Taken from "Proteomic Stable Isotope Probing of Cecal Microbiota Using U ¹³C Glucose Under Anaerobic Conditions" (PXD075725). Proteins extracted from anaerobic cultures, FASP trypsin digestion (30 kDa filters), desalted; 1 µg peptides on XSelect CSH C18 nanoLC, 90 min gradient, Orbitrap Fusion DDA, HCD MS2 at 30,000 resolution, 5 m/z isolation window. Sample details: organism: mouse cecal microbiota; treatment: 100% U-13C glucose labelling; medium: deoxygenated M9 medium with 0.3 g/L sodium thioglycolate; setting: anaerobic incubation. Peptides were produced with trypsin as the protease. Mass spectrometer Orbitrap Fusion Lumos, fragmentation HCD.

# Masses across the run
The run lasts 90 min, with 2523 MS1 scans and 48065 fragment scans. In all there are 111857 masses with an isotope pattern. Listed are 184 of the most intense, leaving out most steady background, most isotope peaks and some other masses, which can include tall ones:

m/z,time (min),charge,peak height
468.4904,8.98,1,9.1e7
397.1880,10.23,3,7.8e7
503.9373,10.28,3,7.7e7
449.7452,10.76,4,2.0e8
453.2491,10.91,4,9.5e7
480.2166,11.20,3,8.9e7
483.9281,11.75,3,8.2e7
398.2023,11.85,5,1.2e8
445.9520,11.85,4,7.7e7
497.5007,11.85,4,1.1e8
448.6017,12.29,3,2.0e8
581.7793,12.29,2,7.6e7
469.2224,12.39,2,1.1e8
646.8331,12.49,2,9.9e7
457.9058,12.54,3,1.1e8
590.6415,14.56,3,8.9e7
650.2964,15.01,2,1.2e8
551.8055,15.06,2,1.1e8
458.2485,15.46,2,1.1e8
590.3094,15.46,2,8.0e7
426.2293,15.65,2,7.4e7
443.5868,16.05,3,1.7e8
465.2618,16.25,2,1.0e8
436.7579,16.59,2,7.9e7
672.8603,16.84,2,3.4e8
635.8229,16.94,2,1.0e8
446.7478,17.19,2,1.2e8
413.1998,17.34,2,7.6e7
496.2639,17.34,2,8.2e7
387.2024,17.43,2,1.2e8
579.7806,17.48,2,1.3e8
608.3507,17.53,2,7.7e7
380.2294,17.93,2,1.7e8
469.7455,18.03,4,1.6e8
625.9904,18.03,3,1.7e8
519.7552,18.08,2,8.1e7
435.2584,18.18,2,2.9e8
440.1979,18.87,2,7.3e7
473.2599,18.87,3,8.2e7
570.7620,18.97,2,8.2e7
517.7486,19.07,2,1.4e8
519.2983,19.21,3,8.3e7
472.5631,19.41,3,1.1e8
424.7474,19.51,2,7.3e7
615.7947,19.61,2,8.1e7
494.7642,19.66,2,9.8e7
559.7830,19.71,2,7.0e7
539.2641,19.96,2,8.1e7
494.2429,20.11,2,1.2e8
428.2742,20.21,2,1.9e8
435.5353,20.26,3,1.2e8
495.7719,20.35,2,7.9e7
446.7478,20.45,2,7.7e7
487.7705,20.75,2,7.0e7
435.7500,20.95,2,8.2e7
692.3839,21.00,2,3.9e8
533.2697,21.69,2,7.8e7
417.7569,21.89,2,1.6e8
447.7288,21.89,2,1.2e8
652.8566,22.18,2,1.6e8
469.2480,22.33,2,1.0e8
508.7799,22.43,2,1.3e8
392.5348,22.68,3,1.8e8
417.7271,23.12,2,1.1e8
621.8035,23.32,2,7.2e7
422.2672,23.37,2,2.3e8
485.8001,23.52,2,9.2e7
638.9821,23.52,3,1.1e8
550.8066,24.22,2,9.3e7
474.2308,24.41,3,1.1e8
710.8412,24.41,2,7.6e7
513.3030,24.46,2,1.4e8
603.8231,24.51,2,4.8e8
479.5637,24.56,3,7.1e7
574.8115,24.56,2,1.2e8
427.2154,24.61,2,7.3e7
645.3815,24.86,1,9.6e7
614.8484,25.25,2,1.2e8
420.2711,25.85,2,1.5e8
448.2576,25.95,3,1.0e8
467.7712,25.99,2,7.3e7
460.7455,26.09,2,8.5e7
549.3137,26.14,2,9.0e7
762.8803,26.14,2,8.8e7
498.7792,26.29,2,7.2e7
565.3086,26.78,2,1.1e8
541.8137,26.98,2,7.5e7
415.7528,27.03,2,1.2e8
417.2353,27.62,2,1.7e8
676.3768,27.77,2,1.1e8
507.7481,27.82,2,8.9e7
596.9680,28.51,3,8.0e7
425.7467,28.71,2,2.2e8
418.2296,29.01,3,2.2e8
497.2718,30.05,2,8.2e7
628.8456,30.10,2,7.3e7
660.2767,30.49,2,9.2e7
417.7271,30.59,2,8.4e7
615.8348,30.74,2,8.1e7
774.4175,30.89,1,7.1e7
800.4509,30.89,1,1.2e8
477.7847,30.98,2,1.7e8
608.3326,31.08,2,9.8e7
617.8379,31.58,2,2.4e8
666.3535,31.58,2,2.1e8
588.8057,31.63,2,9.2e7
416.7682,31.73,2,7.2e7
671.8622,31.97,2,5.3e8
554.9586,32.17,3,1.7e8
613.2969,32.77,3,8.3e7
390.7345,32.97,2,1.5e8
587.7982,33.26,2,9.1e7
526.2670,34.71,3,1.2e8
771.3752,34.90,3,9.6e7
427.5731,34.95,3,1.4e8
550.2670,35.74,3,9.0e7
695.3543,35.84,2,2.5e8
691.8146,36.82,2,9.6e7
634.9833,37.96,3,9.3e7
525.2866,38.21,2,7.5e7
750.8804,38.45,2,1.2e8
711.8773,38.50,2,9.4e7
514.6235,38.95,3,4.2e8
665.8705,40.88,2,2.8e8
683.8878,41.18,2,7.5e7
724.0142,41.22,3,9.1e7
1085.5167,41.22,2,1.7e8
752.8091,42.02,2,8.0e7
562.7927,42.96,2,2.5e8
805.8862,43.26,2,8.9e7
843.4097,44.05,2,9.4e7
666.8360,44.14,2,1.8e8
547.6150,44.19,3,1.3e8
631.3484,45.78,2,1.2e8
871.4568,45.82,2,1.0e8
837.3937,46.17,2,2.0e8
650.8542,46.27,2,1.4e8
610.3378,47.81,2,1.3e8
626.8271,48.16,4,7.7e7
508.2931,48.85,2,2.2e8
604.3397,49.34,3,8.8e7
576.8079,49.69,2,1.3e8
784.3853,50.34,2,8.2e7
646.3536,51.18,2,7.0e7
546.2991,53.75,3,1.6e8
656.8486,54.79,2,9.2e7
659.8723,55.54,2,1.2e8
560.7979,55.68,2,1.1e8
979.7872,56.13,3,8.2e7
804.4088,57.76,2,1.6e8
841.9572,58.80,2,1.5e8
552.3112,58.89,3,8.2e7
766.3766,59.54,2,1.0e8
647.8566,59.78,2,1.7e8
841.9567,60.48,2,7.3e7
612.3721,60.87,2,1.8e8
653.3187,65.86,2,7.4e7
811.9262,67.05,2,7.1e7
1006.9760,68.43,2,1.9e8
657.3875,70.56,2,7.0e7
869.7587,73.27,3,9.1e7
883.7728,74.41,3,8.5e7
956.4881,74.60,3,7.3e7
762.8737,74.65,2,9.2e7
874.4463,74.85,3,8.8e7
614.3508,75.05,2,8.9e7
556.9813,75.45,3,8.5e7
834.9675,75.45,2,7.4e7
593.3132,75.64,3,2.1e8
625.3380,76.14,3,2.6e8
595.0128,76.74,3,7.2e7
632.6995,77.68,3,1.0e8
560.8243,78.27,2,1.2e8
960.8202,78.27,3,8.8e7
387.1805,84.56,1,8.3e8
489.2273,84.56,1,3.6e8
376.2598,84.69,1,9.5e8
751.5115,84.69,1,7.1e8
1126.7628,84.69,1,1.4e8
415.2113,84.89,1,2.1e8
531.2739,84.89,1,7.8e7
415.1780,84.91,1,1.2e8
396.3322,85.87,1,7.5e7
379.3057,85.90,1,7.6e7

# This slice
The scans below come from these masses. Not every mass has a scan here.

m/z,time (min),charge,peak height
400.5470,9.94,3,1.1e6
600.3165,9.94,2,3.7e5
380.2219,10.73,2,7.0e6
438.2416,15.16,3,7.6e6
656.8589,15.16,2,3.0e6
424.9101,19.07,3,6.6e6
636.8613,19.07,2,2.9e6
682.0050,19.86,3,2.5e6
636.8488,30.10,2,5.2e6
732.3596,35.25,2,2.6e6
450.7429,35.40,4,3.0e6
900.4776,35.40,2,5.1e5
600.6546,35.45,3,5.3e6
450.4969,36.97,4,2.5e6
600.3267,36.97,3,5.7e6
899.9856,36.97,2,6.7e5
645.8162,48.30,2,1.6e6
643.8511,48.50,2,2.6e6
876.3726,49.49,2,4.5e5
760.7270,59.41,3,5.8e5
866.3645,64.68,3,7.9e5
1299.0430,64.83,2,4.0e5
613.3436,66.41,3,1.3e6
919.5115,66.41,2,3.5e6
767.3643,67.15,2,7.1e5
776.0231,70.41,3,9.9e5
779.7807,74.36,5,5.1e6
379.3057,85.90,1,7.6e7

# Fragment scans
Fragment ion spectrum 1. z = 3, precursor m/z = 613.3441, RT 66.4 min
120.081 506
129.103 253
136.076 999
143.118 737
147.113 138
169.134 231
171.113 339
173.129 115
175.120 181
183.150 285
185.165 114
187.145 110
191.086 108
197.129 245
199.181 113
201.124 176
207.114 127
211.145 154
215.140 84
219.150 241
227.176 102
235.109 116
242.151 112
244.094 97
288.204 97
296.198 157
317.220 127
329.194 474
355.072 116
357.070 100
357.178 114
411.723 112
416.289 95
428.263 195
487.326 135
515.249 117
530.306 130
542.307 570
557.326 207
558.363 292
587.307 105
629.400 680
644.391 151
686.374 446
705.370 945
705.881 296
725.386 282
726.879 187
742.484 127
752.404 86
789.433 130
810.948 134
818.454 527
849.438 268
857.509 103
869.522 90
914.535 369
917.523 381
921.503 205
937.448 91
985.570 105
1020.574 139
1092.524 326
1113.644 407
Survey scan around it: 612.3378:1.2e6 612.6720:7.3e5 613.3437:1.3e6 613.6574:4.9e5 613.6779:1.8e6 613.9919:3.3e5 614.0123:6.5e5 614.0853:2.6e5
Potential peptides:
- AVADASPLPVVLYNVPGR (prob. 0.99)
Annotation: 136.076 -> imm. Y, 705.370 -> y6, 143.118 -> a2, 542.307 -> y5, 818.454 -> y7, 329.194 -> y3, 1113.644 -> y10, 917.523 -> y8, 171.113 -> b2, 183.150 -> internal PL-CO, 725.386 -> b8, 197.129 -> internal PV, 169.134 -> internal PV-CO, 557.326 -> y10^2, 921.503 -> b10, 428.263 -> y4, 175.120 -> y1, 296.198 -> internal PVV, 211.145 -> internal PL, 1020.574 -> b11, 515.249 -> b6, 357.178 -> b4, 242.151 -> b3
Likely interfering peptide: KEISEVYAGDIAAAVGLK, 3+, precursor 612.00. Ions: 147.113 -> y1, 317.220 -> y3, 416.289 -> y4, 487.326 -> y5, 558.363 -> y6, 587.307 -> b5, 629.400 -> y7, 686.374 -> b6, 742.484 -> y8, 849.438 -> b7, 857.509 -> y9, 914.535 -> y10, 985.570 -> y11, 1092.524 -> b10

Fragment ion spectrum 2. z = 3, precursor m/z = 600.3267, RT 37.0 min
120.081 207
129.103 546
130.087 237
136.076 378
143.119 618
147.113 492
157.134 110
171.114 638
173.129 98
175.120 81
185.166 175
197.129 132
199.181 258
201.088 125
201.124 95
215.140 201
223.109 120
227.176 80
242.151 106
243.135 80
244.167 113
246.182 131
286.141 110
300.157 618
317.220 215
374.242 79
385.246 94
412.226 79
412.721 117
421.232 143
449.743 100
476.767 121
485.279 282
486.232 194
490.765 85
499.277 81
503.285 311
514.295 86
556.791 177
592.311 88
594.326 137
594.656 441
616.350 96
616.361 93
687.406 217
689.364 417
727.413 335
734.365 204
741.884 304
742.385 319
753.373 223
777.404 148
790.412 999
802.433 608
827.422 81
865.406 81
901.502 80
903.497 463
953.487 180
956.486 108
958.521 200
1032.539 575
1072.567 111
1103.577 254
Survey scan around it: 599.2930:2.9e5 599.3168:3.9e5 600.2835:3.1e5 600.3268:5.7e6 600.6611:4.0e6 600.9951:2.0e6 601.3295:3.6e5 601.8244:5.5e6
Potential peptides:
- AREELKNGVDALADAVK (prob. 0.99)
Annotation: 171.114 -> internal AV, 143.119 -> internal AV-CO, 300.157 -> internal DAL, 802.433 -> y8, 129.103 -> y1-H2O, 147.113 -> y1, 594.656 -> precursor-NH3^3, 727.413 -> b6, 742.385 -> b14^2+i, 503.285 -> y5, 741.884 -> b14^2, 130.087 -> y1-NH3, 687.406 -> y7, 317.220 -> y3, 215.140 -> internal EL-CO, 958.521 -> y10, 486.232 -> b4, 556.791 -> b10^2, 777.404 -> b15^2, 421.232 -> b7^2, 594.326 -> precursor-H2O^3, 246.182 -> y2, 412.721 -> b7-NH3^2, 1072.567 -> y11, 286.141 -> internal VDA, 449.743 -> b8^2, 592.311 -> b11^2, 490.765 -> b9-NH3^2, 499.277 -> b9^2, 901.502 -> y9, 243.135 -> internal EL, 412.226 -> b7-H2O^2

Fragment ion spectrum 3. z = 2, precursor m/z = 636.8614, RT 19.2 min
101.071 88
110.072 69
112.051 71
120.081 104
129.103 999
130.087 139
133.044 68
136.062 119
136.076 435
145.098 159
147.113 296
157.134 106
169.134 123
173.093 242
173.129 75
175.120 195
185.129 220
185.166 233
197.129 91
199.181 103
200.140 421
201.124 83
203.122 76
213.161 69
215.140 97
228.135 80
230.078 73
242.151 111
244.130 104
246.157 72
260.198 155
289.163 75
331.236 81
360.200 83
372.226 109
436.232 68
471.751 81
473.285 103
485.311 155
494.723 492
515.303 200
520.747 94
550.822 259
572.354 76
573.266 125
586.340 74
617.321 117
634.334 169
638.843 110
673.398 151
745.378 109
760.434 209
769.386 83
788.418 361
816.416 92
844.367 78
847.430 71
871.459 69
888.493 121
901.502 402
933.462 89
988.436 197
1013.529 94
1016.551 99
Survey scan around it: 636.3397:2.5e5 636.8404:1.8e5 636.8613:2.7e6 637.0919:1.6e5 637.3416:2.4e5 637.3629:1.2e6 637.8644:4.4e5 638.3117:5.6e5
Potential peptides:
- TAAKIDEAAAALK (prob. 0.99)
Annotation: 129.103 -> y1-H2O, 901.502 -> y9, 788.418 -> y8, 147.113 -> y1, 550.822 -> y11^2, 173.093 -> b2, 515.303 -> y10^2, 145.098 -> a2, 485.311 -> b5, 260.198 -> y2, 673.398 -> y7, 130.087 -> y1-NH3, 372.226 -> b4, 244.130 -> b3, 1013.529 -> b11, 331.236 -> y3, 471.751 -> b10^2, 586.340 -> y12^2, 871.459 -> b9, 436.232 -> b9^2

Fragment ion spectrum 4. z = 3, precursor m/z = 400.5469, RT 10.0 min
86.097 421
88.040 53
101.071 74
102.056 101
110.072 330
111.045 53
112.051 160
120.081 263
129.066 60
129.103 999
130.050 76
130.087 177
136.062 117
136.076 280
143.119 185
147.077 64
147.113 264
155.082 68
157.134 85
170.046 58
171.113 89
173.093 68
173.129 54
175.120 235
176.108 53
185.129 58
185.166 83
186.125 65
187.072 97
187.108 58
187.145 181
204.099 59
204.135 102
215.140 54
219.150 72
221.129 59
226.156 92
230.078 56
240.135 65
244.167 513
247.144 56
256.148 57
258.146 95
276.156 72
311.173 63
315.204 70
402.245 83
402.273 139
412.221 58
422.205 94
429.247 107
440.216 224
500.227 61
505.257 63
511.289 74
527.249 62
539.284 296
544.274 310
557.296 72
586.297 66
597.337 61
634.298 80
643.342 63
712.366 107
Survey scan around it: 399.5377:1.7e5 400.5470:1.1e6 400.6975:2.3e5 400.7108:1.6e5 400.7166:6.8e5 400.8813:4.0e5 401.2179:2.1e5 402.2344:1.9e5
Potential peptides:
- EAKEVVDNAPK (prob. 0.98)
Annotation: 129.103 -> y1-H2O, 244.167 -> y2, 544.274 -> y5, 539.284 -> b5-H2O, 147.113 -> y1, 440.216 -> b4-H2O, 130.087 -> y1-NH3, 429.247 -> y4, 102.056 -> a1, 226.156 -> y2-H2O, 557.296 -> b5, 315.204 -> y3, 173.093 -> a2, 311.173 -> b3-H2O, 643.342 -> y6, 527.249 -> y5-NH3, 412.221 -> y4-NH3, 88.040 -> imm. D

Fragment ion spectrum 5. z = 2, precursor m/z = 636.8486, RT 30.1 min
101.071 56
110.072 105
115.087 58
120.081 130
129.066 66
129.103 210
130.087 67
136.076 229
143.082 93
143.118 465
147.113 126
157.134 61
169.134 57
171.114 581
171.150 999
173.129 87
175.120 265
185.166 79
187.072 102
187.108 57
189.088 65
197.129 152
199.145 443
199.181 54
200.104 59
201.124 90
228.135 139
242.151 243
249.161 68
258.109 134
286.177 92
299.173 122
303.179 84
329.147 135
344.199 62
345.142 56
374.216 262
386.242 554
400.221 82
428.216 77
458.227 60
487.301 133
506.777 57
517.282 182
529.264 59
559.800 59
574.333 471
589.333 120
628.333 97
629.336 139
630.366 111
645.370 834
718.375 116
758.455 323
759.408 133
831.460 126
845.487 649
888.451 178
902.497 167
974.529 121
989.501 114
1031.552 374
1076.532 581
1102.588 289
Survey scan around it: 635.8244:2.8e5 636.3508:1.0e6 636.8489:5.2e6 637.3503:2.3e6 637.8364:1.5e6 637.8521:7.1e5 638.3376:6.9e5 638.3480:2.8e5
Potential peptides:
- VAAGESLASIAQR (prob. 0.99)
Annotation: 645.370 -> y6, 845.487 -> y8, 171.114 -> b2, 574.333 -> y5, 143.118 -> a2, 1031.552 -> y10, 758.455 -> y7, 1102.588 -> y11, 175.120 -> y1, 374.216 -> y3, 242.151 -> b3, 329.147 -> internal AAGE, 258.109 -> internal AGE, 487.301 -> y4, 299.173 -> b4, 974.529 -> y9, 187.072 -> internal GE, 628.333 -> b7, 143.082 -> internal AA, 201.124 -> internal SL, 173.129 -> internal SL-CO, 303.179 -> y2, 400.221 -> a5, 428.216 -> b5, 129.066 -> internal AG, 200.104 -> internal AQ, 115.087 -> internal AA-CO, 345.142 -> internal AGES, 101.071 -> imm. Q

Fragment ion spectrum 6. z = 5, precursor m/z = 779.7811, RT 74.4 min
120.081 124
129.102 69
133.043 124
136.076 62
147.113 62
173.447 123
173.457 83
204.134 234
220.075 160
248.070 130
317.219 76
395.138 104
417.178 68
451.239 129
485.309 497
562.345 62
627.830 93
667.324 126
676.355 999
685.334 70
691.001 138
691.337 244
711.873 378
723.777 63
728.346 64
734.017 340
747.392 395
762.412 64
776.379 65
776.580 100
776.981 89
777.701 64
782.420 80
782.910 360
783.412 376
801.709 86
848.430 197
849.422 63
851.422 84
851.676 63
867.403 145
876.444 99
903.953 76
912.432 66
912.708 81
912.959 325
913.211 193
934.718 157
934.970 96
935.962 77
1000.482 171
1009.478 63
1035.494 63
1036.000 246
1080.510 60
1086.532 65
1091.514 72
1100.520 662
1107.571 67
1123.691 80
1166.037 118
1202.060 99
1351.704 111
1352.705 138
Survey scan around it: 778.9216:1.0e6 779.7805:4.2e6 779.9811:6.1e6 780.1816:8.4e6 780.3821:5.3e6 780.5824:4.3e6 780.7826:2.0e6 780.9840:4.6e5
Potential peptides:
- C(cam)SFVC(cam)PHAAIRPFVLDEAEMAAAPFGDEHAIPAIGK (prob. 0.90)
Annotation: 676.355 -> y13^2, 1100.520 -> b19^2, 485.309 -> y5, 747.392 -> y15^2, 711.873 -> y14^2, 783.412 -> y16^2+i, 782.910 -> y16^2, 734.017 -> b19^3, 912.959 -> y18^2, 1036.000 -> b18^2, 691.337 -> b18^3+i, 204.134 -> y2, 848.430 -> y17^2, 1000.482 -> b17^2, 220.075 -> a2, 1352.705 -> y13+i, 691.001 -> b18^3, 248.070 -> b2, 451.239 -> y13^3, 667.324 -> b17^3, 120.081 -> imm. F, 133.043 -> a1, 1166.037 -> b20^2, 1351.704 -> y13, 395.138 -> b3, 776.580 -> precursor-NH3^5+i, 627.830 -> y12^2, 935.962 -> b16^2, 903.953 -> y18-H2O^2, 317.219 -> y3, 1091.514 -> b19-H2O^2, 129.102 -> y1-H2O, 417.178 -> internal PFGD, 1107.571 -> y11, 776.379 -> precursor-NH3^5, 777.701 -> b20^3, 147.113 -> y1

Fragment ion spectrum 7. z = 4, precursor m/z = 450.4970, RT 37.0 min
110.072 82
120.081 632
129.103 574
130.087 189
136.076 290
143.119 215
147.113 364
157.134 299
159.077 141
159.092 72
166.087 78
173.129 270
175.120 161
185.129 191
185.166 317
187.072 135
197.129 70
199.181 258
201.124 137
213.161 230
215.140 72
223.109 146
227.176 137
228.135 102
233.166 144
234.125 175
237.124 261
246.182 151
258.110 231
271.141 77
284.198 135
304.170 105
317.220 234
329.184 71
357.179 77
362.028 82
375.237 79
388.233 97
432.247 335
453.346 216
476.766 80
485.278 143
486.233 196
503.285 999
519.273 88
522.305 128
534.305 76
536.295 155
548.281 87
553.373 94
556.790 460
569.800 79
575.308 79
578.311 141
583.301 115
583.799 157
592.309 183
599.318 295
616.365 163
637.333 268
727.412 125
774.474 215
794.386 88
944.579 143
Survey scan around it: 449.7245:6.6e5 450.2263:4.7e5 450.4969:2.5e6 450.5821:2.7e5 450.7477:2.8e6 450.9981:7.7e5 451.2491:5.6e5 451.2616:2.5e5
The same neutral mass as scan 2, at another charge and at about the same time. Shared peaks include scan 2's b4, b6, b10^2, b11^2, y1, y2, y3 and y5.
Potential peptides:
- AREELKNGVDALADAVK (prob. 0.99)
Annotation: 503.285 -> y5, 129.103 -> y1-H2O, 556.790 -> b10^2, 147.113 -> y1, 432.247 -> y4, 599.318 -> b5, 317.220 -> y3, 258.110 -> internal ADA, 486.233 -> b4, 130.087 -> y1-NH3, 592.309 -> b11^2, 616.365 -> y6, 583.799 -> b11-NH3^2, 246.182 -> y2, 485.278 -> y5-H2O, 727.412 -> b6, 583.301 -> b11-H2O^2, 548.281 -> b10-NH3^2, 271.141 -> internal NGV, 357.179 -> internal ADAV

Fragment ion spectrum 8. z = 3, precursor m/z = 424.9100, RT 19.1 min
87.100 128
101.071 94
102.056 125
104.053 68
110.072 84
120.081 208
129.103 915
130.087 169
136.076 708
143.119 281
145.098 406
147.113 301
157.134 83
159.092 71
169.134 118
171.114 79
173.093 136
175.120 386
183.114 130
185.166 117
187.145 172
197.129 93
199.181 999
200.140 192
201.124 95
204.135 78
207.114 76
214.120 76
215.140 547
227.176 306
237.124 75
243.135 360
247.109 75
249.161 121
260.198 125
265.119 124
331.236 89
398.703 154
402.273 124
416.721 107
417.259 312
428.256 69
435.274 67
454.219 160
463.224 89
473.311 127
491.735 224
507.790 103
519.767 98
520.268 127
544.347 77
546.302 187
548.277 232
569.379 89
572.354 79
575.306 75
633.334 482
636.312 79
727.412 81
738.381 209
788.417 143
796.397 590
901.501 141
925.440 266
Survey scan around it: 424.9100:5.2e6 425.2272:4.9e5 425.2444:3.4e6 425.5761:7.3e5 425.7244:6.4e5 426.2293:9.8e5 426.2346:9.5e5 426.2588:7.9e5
Same neutral mass as scan 3, at another charge and at about the same time. The peaks in common include that scan's b2, y1, y2, y3, y8 and y9.
Potential peptides:
- TAAKIDEAAAALK (prob. 0.90)
Annotation: 129.103 -> y1-H2O, 145.098 -> a2, 147.113 -> y1, 130.087 -> y1-NH3, 788.417 -> y8, 901.501 -> y9, 173.093 -> b2, 473.311 -> y5, 260.198 -> y2, 102.056 -> imm. E, 402.273 -> y4, 331.236 -> y3, 544.347 -> y6

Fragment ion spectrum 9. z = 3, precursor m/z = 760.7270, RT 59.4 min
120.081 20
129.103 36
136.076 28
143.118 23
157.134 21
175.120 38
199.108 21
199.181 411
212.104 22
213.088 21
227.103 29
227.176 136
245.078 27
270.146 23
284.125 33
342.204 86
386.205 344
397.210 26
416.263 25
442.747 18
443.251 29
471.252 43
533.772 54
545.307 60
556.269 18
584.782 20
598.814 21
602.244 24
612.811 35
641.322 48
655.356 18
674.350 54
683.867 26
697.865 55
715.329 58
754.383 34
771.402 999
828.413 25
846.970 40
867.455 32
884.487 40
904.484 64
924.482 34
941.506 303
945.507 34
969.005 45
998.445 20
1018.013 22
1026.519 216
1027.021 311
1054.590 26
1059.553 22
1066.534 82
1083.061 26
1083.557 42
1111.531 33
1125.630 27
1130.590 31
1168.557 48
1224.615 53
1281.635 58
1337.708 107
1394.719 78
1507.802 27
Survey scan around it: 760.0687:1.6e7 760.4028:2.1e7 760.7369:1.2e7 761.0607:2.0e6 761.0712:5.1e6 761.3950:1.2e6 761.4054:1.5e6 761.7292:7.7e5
Potential peptides:
- ALIKENFEPATPEAFNAYVR (prob. 0.60)
Annotation: 1066.534 -> y9, 533.772 -> y9^2, 175.120 -> y1, 945.507 -> b8, 136.076 -> imm. Y, 598.814 -> b11-H2O^2, 157.134 -> a2, 120.081 -> imm. F

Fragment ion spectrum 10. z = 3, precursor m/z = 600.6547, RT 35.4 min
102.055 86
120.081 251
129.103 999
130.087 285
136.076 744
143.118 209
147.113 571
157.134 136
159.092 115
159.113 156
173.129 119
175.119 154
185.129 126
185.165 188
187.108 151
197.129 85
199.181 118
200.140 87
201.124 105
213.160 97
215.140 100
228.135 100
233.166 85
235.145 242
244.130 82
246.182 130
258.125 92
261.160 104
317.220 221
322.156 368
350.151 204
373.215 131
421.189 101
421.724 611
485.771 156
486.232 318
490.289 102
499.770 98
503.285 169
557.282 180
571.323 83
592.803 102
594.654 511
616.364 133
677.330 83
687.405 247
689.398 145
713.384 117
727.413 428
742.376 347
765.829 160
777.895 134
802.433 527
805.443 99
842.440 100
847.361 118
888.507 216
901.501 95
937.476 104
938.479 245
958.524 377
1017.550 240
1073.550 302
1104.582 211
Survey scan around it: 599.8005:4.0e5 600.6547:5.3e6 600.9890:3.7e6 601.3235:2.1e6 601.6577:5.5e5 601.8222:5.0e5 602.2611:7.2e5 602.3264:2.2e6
Compared with scan 7, this peptide measures about 0.98 Da heavier. Recurring here: scan 7's b4, b6, y1, y2, y3, y5 and y6. Moved by the same mass, divided by the ion's charge: that scan's b10^2 to 557.282, b11^2 to 592.803.
Potential peptides:
- AREELKN(deam)GVDALADAVK (prob. 0.99)
Annotation: 129.103 -> y1-H2O, 421.724 -> b7^2, 147.113 -> y1, 802.433 -> y8, 594.654 -> precursor-H2O^3, 727.413 -> b6, 958.524 -> y10, 742.376 -> b14^2, 486.232 -> b4, 1073.550 -> y11, 130.087 -> y1-NH3, 687.405 -> y7, 317.220 -> y3, 557.282 -> b10^2, 503.285 -> y5, 159.113 -> y3^2, 157.134 -> internal AL-CO, 777.895 -> b15^2, 616.364 -> y6, 246.182 -> y2, 185.129 -> internal AL, 713.384 -> y14-H2O^2, 592.803 -> b11^2, 842.440 -> b7, 499.770 -> b9^2, 901.501 -> y9, 102.055 -> imm. E, 244.130 -> internal KN(deam)

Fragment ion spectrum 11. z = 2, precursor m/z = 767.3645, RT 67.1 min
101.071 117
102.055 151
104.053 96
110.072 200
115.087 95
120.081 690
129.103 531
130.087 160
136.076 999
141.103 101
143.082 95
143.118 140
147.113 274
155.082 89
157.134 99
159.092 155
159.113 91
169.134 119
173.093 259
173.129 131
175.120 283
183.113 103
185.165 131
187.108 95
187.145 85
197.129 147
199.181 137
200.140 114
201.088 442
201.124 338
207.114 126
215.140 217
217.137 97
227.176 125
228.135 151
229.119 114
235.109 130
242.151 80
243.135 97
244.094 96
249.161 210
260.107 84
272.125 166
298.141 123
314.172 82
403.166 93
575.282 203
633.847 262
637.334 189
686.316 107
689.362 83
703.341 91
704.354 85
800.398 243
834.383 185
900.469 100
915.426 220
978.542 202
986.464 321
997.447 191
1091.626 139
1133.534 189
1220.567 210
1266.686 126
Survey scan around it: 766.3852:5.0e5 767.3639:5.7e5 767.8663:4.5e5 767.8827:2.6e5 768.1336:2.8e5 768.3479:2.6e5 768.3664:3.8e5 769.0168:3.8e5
Potential peptides:
- AELSFADYGEYLR (prob. 0.99)
Annotation: 136.076 -> imm. Y, 120.081 -> imm. F, 201.088 -> b2, 986.464 -> y8, 175.120 -> y1, 173.093 -> a2, 800.398 -> y6, 915.426 -> y7, 1220.567 -> y10, 637.334 -> y5, 1133.534 -> y9, 102.055 -> imm. E, 314.172 -> b3

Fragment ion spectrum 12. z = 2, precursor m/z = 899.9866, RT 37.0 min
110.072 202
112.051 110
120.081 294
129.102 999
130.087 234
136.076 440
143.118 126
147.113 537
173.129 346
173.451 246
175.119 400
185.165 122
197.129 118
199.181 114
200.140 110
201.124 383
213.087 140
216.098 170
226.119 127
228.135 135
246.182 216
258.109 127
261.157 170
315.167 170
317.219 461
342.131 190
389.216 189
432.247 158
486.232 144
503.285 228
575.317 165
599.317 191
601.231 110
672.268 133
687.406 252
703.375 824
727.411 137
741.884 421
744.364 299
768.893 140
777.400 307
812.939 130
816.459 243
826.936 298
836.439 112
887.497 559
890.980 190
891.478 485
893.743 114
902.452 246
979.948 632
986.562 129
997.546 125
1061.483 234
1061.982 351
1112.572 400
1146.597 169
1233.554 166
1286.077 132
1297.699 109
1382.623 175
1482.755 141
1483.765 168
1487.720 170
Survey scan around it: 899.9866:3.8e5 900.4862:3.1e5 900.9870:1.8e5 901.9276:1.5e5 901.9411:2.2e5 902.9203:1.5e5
Same neutral mass as scan 7, in a different charge state and at about the same time. Shared peaks include scan 7's b4, b5, b6, y1, y2, y3, y4 and y5.
Potential peptides:
- AREELKNGVDALADAVK (prob. 0.99)
Annotation: 129.102 -> y1-H2O, 147.113 -> y1, 891.478 -> precursor-NH3^2, 317.219 -> y3, 741.884 -> b14^2, 1112.572 -> b10, 777.400 -> b15^2, 826.936 -> b16^2, 687.406 -> y7, 130.087 -> y1-NH3, 503.285 -> y5, 246.182 -> y2, 599.317 -> b5, 890.980 -> precursor-H2O^2, 1483.765 -> b14+i, 432.247 -> y4, 486.232 -> b4, 1482.755 -> b14, 768.893 -> b15-NH3^2, 727.411 -> b6, 258.109 -> internal ADA, 997.546 -> b9

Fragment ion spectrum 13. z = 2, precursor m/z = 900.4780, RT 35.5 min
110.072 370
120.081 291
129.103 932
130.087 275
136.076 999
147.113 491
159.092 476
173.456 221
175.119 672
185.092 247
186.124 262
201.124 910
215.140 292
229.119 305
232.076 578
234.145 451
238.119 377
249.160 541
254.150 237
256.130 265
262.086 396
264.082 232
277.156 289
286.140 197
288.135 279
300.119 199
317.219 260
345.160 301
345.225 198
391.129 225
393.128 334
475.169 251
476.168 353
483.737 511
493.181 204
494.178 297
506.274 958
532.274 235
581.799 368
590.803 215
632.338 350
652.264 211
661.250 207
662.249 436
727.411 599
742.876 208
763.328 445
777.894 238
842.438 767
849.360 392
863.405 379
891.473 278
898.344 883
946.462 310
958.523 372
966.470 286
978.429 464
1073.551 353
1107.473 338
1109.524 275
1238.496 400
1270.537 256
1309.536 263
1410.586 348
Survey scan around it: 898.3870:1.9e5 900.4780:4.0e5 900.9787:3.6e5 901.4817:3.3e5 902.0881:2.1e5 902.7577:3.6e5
The same neutral mass as scan 10, at another charge and at about the same time. Shared peaks include scan 10's b6, b7, b15^2, y1, y3, y10 and y11.
Potential peptides:
- AREELKN(deam)GVDALADAVK (prob. 0.65)
Annotation: 129.103 -> y1-H2O, 842.438 -> b7, 727.411 -> b6, 147.113 -> y1, 958.523 -> y10, 1073.551 -> y11, 891.473 -> precursor-H2O^2, 130.087 -> y1-NH3, 317.219 -> y3, 777.894 -> b15^2

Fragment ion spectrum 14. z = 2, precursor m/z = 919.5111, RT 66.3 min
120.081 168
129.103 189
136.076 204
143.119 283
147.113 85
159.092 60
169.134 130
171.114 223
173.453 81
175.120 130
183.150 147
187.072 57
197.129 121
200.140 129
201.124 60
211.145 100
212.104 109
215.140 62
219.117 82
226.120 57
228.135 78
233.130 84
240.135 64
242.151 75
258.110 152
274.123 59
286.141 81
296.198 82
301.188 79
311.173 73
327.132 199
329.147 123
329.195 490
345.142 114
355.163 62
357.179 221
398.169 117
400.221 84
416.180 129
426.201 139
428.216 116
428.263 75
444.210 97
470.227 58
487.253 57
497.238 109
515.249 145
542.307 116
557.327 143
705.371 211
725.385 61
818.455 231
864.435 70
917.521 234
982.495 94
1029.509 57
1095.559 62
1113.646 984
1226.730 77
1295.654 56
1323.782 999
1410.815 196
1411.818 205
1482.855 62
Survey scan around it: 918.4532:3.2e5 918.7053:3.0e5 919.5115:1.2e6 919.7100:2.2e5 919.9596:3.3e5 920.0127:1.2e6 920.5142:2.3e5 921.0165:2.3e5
The same neutral mass as scan 1, in a different charge state and at about the same time. Recurring here: that scan's y3, y4, y5, y6, y7, y8, y10 and y10^2.
Potential peptides:
- AVADASPLPVVLYNVPGR (prob. 0.99)
Annotation: 1323.782 -> y12, 1113.646 -> y10, 329.195 -> y3, 143.119 -> a2, 917.521 -> y8, 818.455 -> y7, 171.114 -> b2, 357.179 -> b4, 705.371 -> y6, 1411.818 -> y13+i, 136.076 -> imm. Y, 1410.815 -> y13, 258.110 -> internal ADA, 183.150 -> internal PL-CO, 515.249 -> b6, 557.327 -> y10^2, 169.134 -> internal PV-CO, 175.120 -> y1, 197.129 -> internal PV, 428.216 -> b5, 542.307 -> y5, 345.142 -> internal ADAS, 497.238 -> b6-H2O, 211.145 -> internal PL, 400.221 -> a5, 296.198 -> internal PVV, 286.141 -> internal VAD, 1226.730 -> y11, 428.263 -> y4, 242.151 -> b3, 311.173 -> internal NVP, 725.385 -> b8, 187.072 -> internal AD, 487.253 -> a6

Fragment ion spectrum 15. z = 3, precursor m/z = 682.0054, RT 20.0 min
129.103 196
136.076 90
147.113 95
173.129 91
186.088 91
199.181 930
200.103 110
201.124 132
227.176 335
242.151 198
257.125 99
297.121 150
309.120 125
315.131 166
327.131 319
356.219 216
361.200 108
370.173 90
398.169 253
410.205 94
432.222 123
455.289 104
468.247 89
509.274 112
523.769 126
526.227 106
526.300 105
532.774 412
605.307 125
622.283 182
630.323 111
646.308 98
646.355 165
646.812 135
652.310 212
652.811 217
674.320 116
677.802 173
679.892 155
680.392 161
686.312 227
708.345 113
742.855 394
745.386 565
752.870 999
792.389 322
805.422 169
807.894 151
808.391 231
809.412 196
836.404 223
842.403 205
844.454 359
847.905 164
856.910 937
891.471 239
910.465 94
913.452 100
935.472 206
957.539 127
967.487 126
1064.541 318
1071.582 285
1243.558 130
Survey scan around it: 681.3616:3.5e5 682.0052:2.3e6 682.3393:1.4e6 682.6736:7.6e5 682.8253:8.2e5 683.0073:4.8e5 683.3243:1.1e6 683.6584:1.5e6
Potential peptides: no reliable match

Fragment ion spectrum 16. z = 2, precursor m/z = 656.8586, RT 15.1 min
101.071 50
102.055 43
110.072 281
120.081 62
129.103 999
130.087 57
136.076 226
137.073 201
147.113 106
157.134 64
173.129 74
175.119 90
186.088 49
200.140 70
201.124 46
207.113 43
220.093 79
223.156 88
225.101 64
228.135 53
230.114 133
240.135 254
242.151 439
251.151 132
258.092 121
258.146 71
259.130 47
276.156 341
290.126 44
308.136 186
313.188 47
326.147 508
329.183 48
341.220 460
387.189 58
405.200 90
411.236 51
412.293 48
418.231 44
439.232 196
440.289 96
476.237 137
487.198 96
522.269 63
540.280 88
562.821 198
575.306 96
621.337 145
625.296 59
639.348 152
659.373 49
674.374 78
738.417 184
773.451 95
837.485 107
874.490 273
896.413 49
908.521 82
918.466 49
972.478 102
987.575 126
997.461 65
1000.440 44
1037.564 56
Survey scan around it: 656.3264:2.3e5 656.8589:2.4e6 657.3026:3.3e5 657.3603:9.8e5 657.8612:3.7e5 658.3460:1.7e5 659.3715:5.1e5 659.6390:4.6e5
Potential peptides:
- TSHITVVVAEKE (prob. 0.99)
Annotation: 326.147 -> b3, 276.156 -> y2, 110.072 -> imm. H, 874.490 -> y8, 562.821 -> y10^2, 439.232 -> b4, 308.136 -> b3-H2O, 738.417 -> b7, 639.348 -> b6, 621.337 -> b6-H2O, 476.237 -> y4, 251.151 -> internal HI, 987.575 -> y9, 837.485 -> b8, 575.306 -> y5, 405.200 -> y3, 540.280 -> b5, 223.156 -> internal HI-CO, 908.521 -> b9, 674.374 -> y6, 173.129 -> internal TV-CO, 258.146 -> y2-H2O, 225.101 -> internal SH, 522.269 -> b5-H2O, 387.189 -> y3-H2O, 1037.564 -> b10, 411.236 -> a4, 329.183 -> internal AEK, 259.130 -> y2-NH3, 201.124 -> internal TV, 102.055 -> imm. E

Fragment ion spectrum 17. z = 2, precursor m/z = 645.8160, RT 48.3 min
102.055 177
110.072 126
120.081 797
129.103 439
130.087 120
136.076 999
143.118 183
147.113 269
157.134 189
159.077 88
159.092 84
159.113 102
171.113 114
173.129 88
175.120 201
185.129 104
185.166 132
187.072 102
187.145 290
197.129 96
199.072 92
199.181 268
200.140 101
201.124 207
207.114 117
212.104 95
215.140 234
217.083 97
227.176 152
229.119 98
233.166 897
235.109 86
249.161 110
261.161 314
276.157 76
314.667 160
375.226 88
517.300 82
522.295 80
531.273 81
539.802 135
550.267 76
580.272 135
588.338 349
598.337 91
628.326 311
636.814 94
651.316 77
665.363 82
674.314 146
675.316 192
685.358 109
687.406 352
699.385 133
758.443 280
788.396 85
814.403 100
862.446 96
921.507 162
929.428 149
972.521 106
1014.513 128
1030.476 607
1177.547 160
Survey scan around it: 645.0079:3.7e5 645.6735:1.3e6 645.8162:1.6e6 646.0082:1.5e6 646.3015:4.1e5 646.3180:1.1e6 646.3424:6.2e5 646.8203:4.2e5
Potential peptides:
- IFTDEYFVEK (prob. 0.99)
Annotation: 136.076 -> imm. Y, 233.166 -> a2, 120.081 -> imm. F, 1030.476 -> y8, 129.103 -> y1-H2O, 261.161 -> b2, 147.113 -> y1, 201.124 -> internal VE-CO, 102.055 -> imm. E, 1177.547 -> y9, 929.428 -> y7, 580.272 -> y9-H2O^2, 130.087 -> y1-NH3, 685.358 -> y5, 814.403 -> y6, 229.119 -> internal VE, 217.083 -> internal TD, 636.814 -> precursor-H2O^2, 199.072 -> internal TD-H2O, 375.226 -> y3, 522.295 -> y4, 276.157 -> y2

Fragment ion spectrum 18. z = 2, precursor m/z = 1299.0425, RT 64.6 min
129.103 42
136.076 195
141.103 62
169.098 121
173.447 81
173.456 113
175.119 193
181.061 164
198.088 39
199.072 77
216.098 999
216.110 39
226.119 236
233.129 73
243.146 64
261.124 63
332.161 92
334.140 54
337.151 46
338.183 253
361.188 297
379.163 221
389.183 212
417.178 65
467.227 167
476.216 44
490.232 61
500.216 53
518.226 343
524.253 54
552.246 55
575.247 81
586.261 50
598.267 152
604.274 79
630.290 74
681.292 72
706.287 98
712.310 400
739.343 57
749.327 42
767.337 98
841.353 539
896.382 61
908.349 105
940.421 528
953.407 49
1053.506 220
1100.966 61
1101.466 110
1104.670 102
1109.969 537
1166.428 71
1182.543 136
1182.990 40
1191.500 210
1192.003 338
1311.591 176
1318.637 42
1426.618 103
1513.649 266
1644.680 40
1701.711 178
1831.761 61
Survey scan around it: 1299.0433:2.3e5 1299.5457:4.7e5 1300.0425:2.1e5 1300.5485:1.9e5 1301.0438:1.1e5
Potential peptides:
- SQYPAGYEGMSDEEIVENMEYR (prob. 0.99)
Annotation: 216.098 -> b2, 841.353 -> y6, 1109.969 -> y19^2, 940.421 -> y7, 712.310 -> y5, 518.226 -> internal PAGYE, 1192.003 -> y20^2+i, 1513.649 -> y12, 338.183 -> y2, 226.119 -> internal PAG, 379.163 -> b3, 1053.506 -> y8, 389.183 -> internal QYP, 1191.500 -> y20^2, 136.076 -> imm. Y, 175.119 -> y1, 1701.711 -> y14, 1311.591 -> y10, 467.227 -> y3, 598.267 -> y4, 1182.543 -> y9, 169.098 -> internal PA, 1101.466 -> y19-NH3^2, 1426.618 -> y11, 767.337 -> b7, 332.161 -> internal YPA, 575.247 -> internal PAGYEG, 604.274 -> b6, 199.072 -> b2-NH3, 233.129 -> internal YP-CO, 261.124 -> internal YP, 141.103 -> internal PA-CO, 1100.966 -> y19-H2O^2, 896.382 -> b8, 739.343 -> a7, 586.261 -> b6-H2O, 953.407 -> b9, 476.216 -> b4, 749.327 -> b7-H2O, 1182.990 -> y20-NH3^2, 1644.680 -> y13, 198.088 -> b2-H2O

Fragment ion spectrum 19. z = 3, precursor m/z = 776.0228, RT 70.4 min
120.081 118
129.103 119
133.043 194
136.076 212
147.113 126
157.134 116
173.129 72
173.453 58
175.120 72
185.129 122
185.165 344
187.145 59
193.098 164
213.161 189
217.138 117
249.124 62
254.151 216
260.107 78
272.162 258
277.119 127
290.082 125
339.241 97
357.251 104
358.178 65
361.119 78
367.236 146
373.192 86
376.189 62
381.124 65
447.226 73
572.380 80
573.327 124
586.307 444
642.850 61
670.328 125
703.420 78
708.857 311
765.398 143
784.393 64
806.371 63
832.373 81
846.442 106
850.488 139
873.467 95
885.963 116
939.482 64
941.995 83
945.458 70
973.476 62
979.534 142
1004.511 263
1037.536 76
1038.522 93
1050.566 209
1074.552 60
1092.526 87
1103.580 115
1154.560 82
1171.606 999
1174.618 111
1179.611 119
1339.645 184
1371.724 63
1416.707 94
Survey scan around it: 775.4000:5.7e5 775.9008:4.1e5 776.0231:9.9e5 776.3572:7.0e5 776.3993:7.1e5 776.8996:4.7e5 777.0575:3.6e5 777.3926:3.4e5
Potential peptides: no peptide assigned

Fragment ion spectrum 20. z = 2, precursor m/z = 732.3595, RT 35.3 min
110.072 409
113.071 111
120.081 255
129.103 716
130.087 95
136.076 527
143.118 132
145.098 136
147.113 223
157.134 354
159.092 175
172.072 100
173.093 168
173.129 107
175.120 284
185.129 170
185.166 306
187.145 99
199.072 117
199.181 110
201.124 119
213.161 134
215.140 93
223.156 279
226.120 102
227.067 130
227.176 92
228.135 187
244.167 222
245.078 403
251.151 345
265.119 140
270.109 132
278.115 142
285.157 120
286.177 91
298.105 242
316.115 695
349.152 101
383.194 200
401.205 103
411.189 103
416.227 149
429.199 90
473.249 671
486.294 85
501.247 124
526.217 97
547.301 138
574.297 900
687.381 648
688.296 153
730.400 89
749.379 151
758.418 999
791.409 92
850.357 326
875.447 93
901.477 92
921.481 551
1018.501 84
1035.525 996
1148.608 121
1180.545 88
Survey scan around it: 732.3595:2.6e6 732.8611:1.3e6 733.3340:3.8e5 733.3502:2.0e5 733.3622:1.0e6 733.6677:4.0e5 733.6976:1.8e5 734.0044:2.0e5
Potential peptides:
- EDAINYAITGPSGR (prob. 0.99)
Annotation: 758.418 -> y8, 1035.525 -> y10, 574.297 -> y6, 316.115 -> b3, 473.249 -> y5, 687.381 -> y7, 921.481 -> y9, 136.076 -> imm. Y, 245.078 -> b2, 157.134 -> internal AI-CO, 175.120 -> y1, 298.105 -> b3-H2O, 228.135 -> internal IN, 185.129 -> internal AI, 688.296 -> b6-H2O, 416.227 -> y4, 278.115 -> internal NY, 227.067 -> b2-H2O, 1148.608 -> y11, 411.189 -> b4-H2O, 401.205 -> a4, 349.152 -> internal NYA, 187.145 -> internal IT-CO, 526.217 -> b5-NH3, 215.140 -> internal IT, 286.177 -> internal AIT, 429.199 -> b4, 1018.501 -> y10-NH3
Likely interfering peptide: NGLTDSQMAPFQR, 2+, precursor 732.85. Ions: 172.072 -> b2, 285.157 -> b3, 547.301 -> y4, 749.379 -> y6, 1180.545 -> y10

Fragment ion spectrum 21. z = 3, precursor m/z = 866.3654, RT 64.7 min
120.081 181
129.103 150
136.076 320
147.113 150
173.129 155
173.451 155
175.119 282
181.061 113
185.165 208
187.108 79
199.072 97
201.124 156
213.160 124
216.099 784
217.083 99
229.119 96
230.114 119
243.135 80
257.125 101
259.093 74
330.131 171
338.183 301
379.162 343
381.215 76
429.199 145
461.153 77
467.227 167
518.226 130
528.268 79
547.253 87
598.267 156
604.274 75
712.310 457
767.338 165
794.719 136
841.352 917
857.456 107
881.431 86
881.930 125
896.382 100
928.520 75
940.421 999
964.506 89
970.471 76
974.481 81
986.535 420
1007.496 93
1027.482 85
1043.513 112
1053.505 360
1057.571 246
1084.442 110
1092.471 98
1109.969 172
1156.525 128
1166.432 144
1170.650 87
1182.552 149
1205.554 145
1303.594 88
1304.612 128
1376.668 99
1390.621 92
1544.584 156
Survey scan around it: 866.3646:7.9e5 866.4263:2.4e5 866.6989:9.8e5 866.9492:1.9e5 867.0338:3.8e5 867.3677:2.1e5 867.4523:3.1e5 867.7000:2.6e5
Same neutral mass as scan 18, at another charge and at about the same time. Recurring here: scan 18's y3, y4, y5, y6, y7, y8, y9 and y19^2.
Potential peptides:
- SQYPAGYEGMSDEEIVENMEYR (prob. 0.99)
Annotation: 940.421 -> y7, 841.352 -> y6, 216.099 -> b2, 712.310 -> y5, 1053.505 -> y8, 379.162 -> b3, 136.076 -> imm. Y, 338.183 -> y2, 175.119 -> y1, 185.165 -> internal IV-CO, 1109.969 -> y19^2, 467.227 -> y3, 767.338 -> b7, 201.124 -> internal VE-CO, 598.267 -> y4, 1544.584 -> b14, 1182.552 -> y9, 518.226 -> internal PAGYE, 213.160 -> internal IV, 1084.442 -> b10, 896.382 -> b8, 199.072 -> b2-NH3, 229.119 -> internal VE, 547.253 -> b5, 243.135 -> internal EI, 461.153 -> internal SDEE, 604.274 -> b6, 259.093 -> internal EE
Likely interfering peptide: DVDVVLEC(cam)TGFYTSK, 2+, precursor 866.91. Ions: 147.113 -> y1, 330.131 -> b3, 429.199 -> b4, 528.268 -> b5, 1092.471 -> y9, 1205.554 -> y10

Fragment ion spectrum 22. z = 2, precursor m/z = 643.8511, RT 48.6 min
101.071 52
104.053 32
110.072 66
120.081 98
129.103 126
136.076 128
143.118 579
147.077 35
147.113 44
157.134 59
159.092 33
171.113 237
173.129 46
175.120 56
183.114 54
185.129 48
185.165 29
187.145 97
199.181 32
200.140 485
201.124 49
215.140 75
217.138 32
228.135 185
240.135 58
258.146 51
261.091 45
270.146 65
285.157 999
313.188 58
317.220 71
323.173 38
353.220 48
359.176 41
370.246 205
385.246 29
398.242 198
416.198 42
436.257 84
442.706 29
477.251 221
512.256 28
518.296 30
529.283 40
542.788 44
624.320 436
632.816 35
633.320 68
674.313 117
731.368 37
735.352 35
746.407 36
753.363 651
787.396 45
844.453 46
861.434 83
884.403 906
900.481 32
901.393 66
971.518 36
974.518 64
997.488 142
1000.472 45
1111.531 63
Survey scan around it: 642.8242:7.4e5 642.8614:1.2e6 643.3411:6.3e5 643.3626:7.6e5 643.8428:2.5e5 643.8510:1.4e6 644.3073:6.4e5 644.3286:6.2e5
Potential peptides:
- LAQLDLDTIER (prob. 0.90)
Annotation: 861.434 -> y7, 633.320 -> y5, 974.518 -> y8, 157.134 -> a2, 313.188 -> b3, 175.120 -> y1, 101.071 -> imm. Q, 185.129 -> b2, 542.788 -> y9-H2O^2, 746.407 -> y6, 518.296 -> y4
Likely interfering peptide: TIVALLPDTGER, 2+, precursor 642.86. Ions: 215.140 -> b2, 385.246 -> b4, 674.313 -> y6, 787.396 -> y7, 900.481 -> y8, 971.518 -> y9

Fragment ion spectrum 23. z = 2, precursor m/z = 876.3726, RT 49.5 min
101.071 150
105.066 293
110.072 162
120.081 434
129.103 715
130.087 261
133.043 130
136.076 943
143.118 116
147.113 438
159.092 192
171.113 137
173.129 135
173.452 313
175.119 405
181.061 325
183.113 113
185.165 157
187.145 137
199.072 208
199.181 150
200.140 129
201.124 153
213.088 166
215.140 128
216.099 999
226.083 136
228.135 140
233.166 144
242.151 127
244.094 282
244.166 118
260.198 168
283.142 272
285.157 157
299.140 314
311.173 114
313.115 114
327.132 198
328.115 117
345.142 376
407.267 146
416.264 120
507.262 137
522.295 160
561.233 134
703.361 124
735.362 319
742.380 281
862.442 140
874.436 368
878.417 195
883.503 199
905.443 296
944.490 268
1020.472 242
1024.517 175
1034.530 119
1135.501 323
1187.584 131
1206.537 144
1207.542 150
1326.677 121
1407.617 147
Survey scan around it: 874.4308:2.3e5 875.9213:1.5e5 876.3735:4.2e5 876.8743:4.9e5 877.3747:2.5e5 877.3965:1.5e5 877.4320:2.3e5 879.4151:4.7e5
Potential peptides:
- SQESNADDYGYDFLK (prob. 0.99)
Annotation: 216.099 -> b2, 136.076 -> imm. Y, 129.103 -> y1-H2O, 147.113 -> y1, 120.081 -> imm. F, 345.142 -> b3, 1135.501 -> y9, 905.443 -> y7, 742.380 -> y6, 130.087 -> y1-NH3, 1020.472 -> y8, 199.072 -> b2-NH3, 327.132 -> b3-H2O, 260.198 -> y2, 522.295 -> y4, 101.071 -> imm. Q, 1207.542 -> y10+i, 1407.617 -> y12, 407.267 -> y3, 1206.537 -> y10, 328.115 -> b3-NH3

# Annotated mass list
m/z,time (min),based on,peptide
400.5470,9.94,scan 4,EAKEVVDNAPK
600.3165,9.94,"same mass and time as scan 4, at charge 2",EAKEVVDNAPK
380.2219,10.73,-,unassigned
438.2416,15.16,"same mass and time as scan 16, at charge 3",TSHITVVVAEKE
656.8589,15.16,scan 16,TSHITVVVAEKE
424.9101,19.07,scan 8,TAAKIDEAAAALK
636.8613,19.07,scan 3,TAAKIDEAAAALK
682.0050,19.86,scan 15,unassigned
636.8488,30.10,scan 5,VAAGESLASIAQR
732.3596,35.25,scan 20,EDAINYAITGPSGR
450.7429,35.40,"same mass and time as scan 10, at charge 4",AREELKN(deam)GVDALADAVK
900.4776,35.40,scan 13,AREELKN(deam)GVDALADAVK (uncertain)
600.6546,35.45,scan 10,AREELKN(deam)GVDALADAVK
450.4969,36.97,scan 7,AREELKNGVDALADAVK
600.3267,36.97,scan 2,AREELKNGVDALADAVK
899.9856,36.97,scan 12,AREELKNGVDALADAVK
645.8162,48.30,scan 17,IFTDEYFVEK
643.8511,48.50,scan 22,LAQLDLDTIER
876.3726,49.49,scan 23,SQESNADDYGYDFLK
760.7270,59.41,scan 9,ALIKENFEPATPEAFNAYVR (uncertain)
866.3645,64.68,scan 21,SQYPAGYEGMSDEEIVENMEYR
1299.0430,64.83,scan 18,SQYPAGYEGMSDEEIVENMEYR
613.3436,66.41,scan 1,AVADASPLPVVLYNVPGR
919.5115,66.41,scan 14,AVADASPLPVVLYNVPGR
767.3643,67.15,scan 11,AELSFADYGEYLR
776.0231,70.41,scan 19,unassigned
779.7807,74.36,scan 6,C(cam)SFVC(cam)PHAAIRPFVLDEAEMAAAPFGDEHAIPAIGK
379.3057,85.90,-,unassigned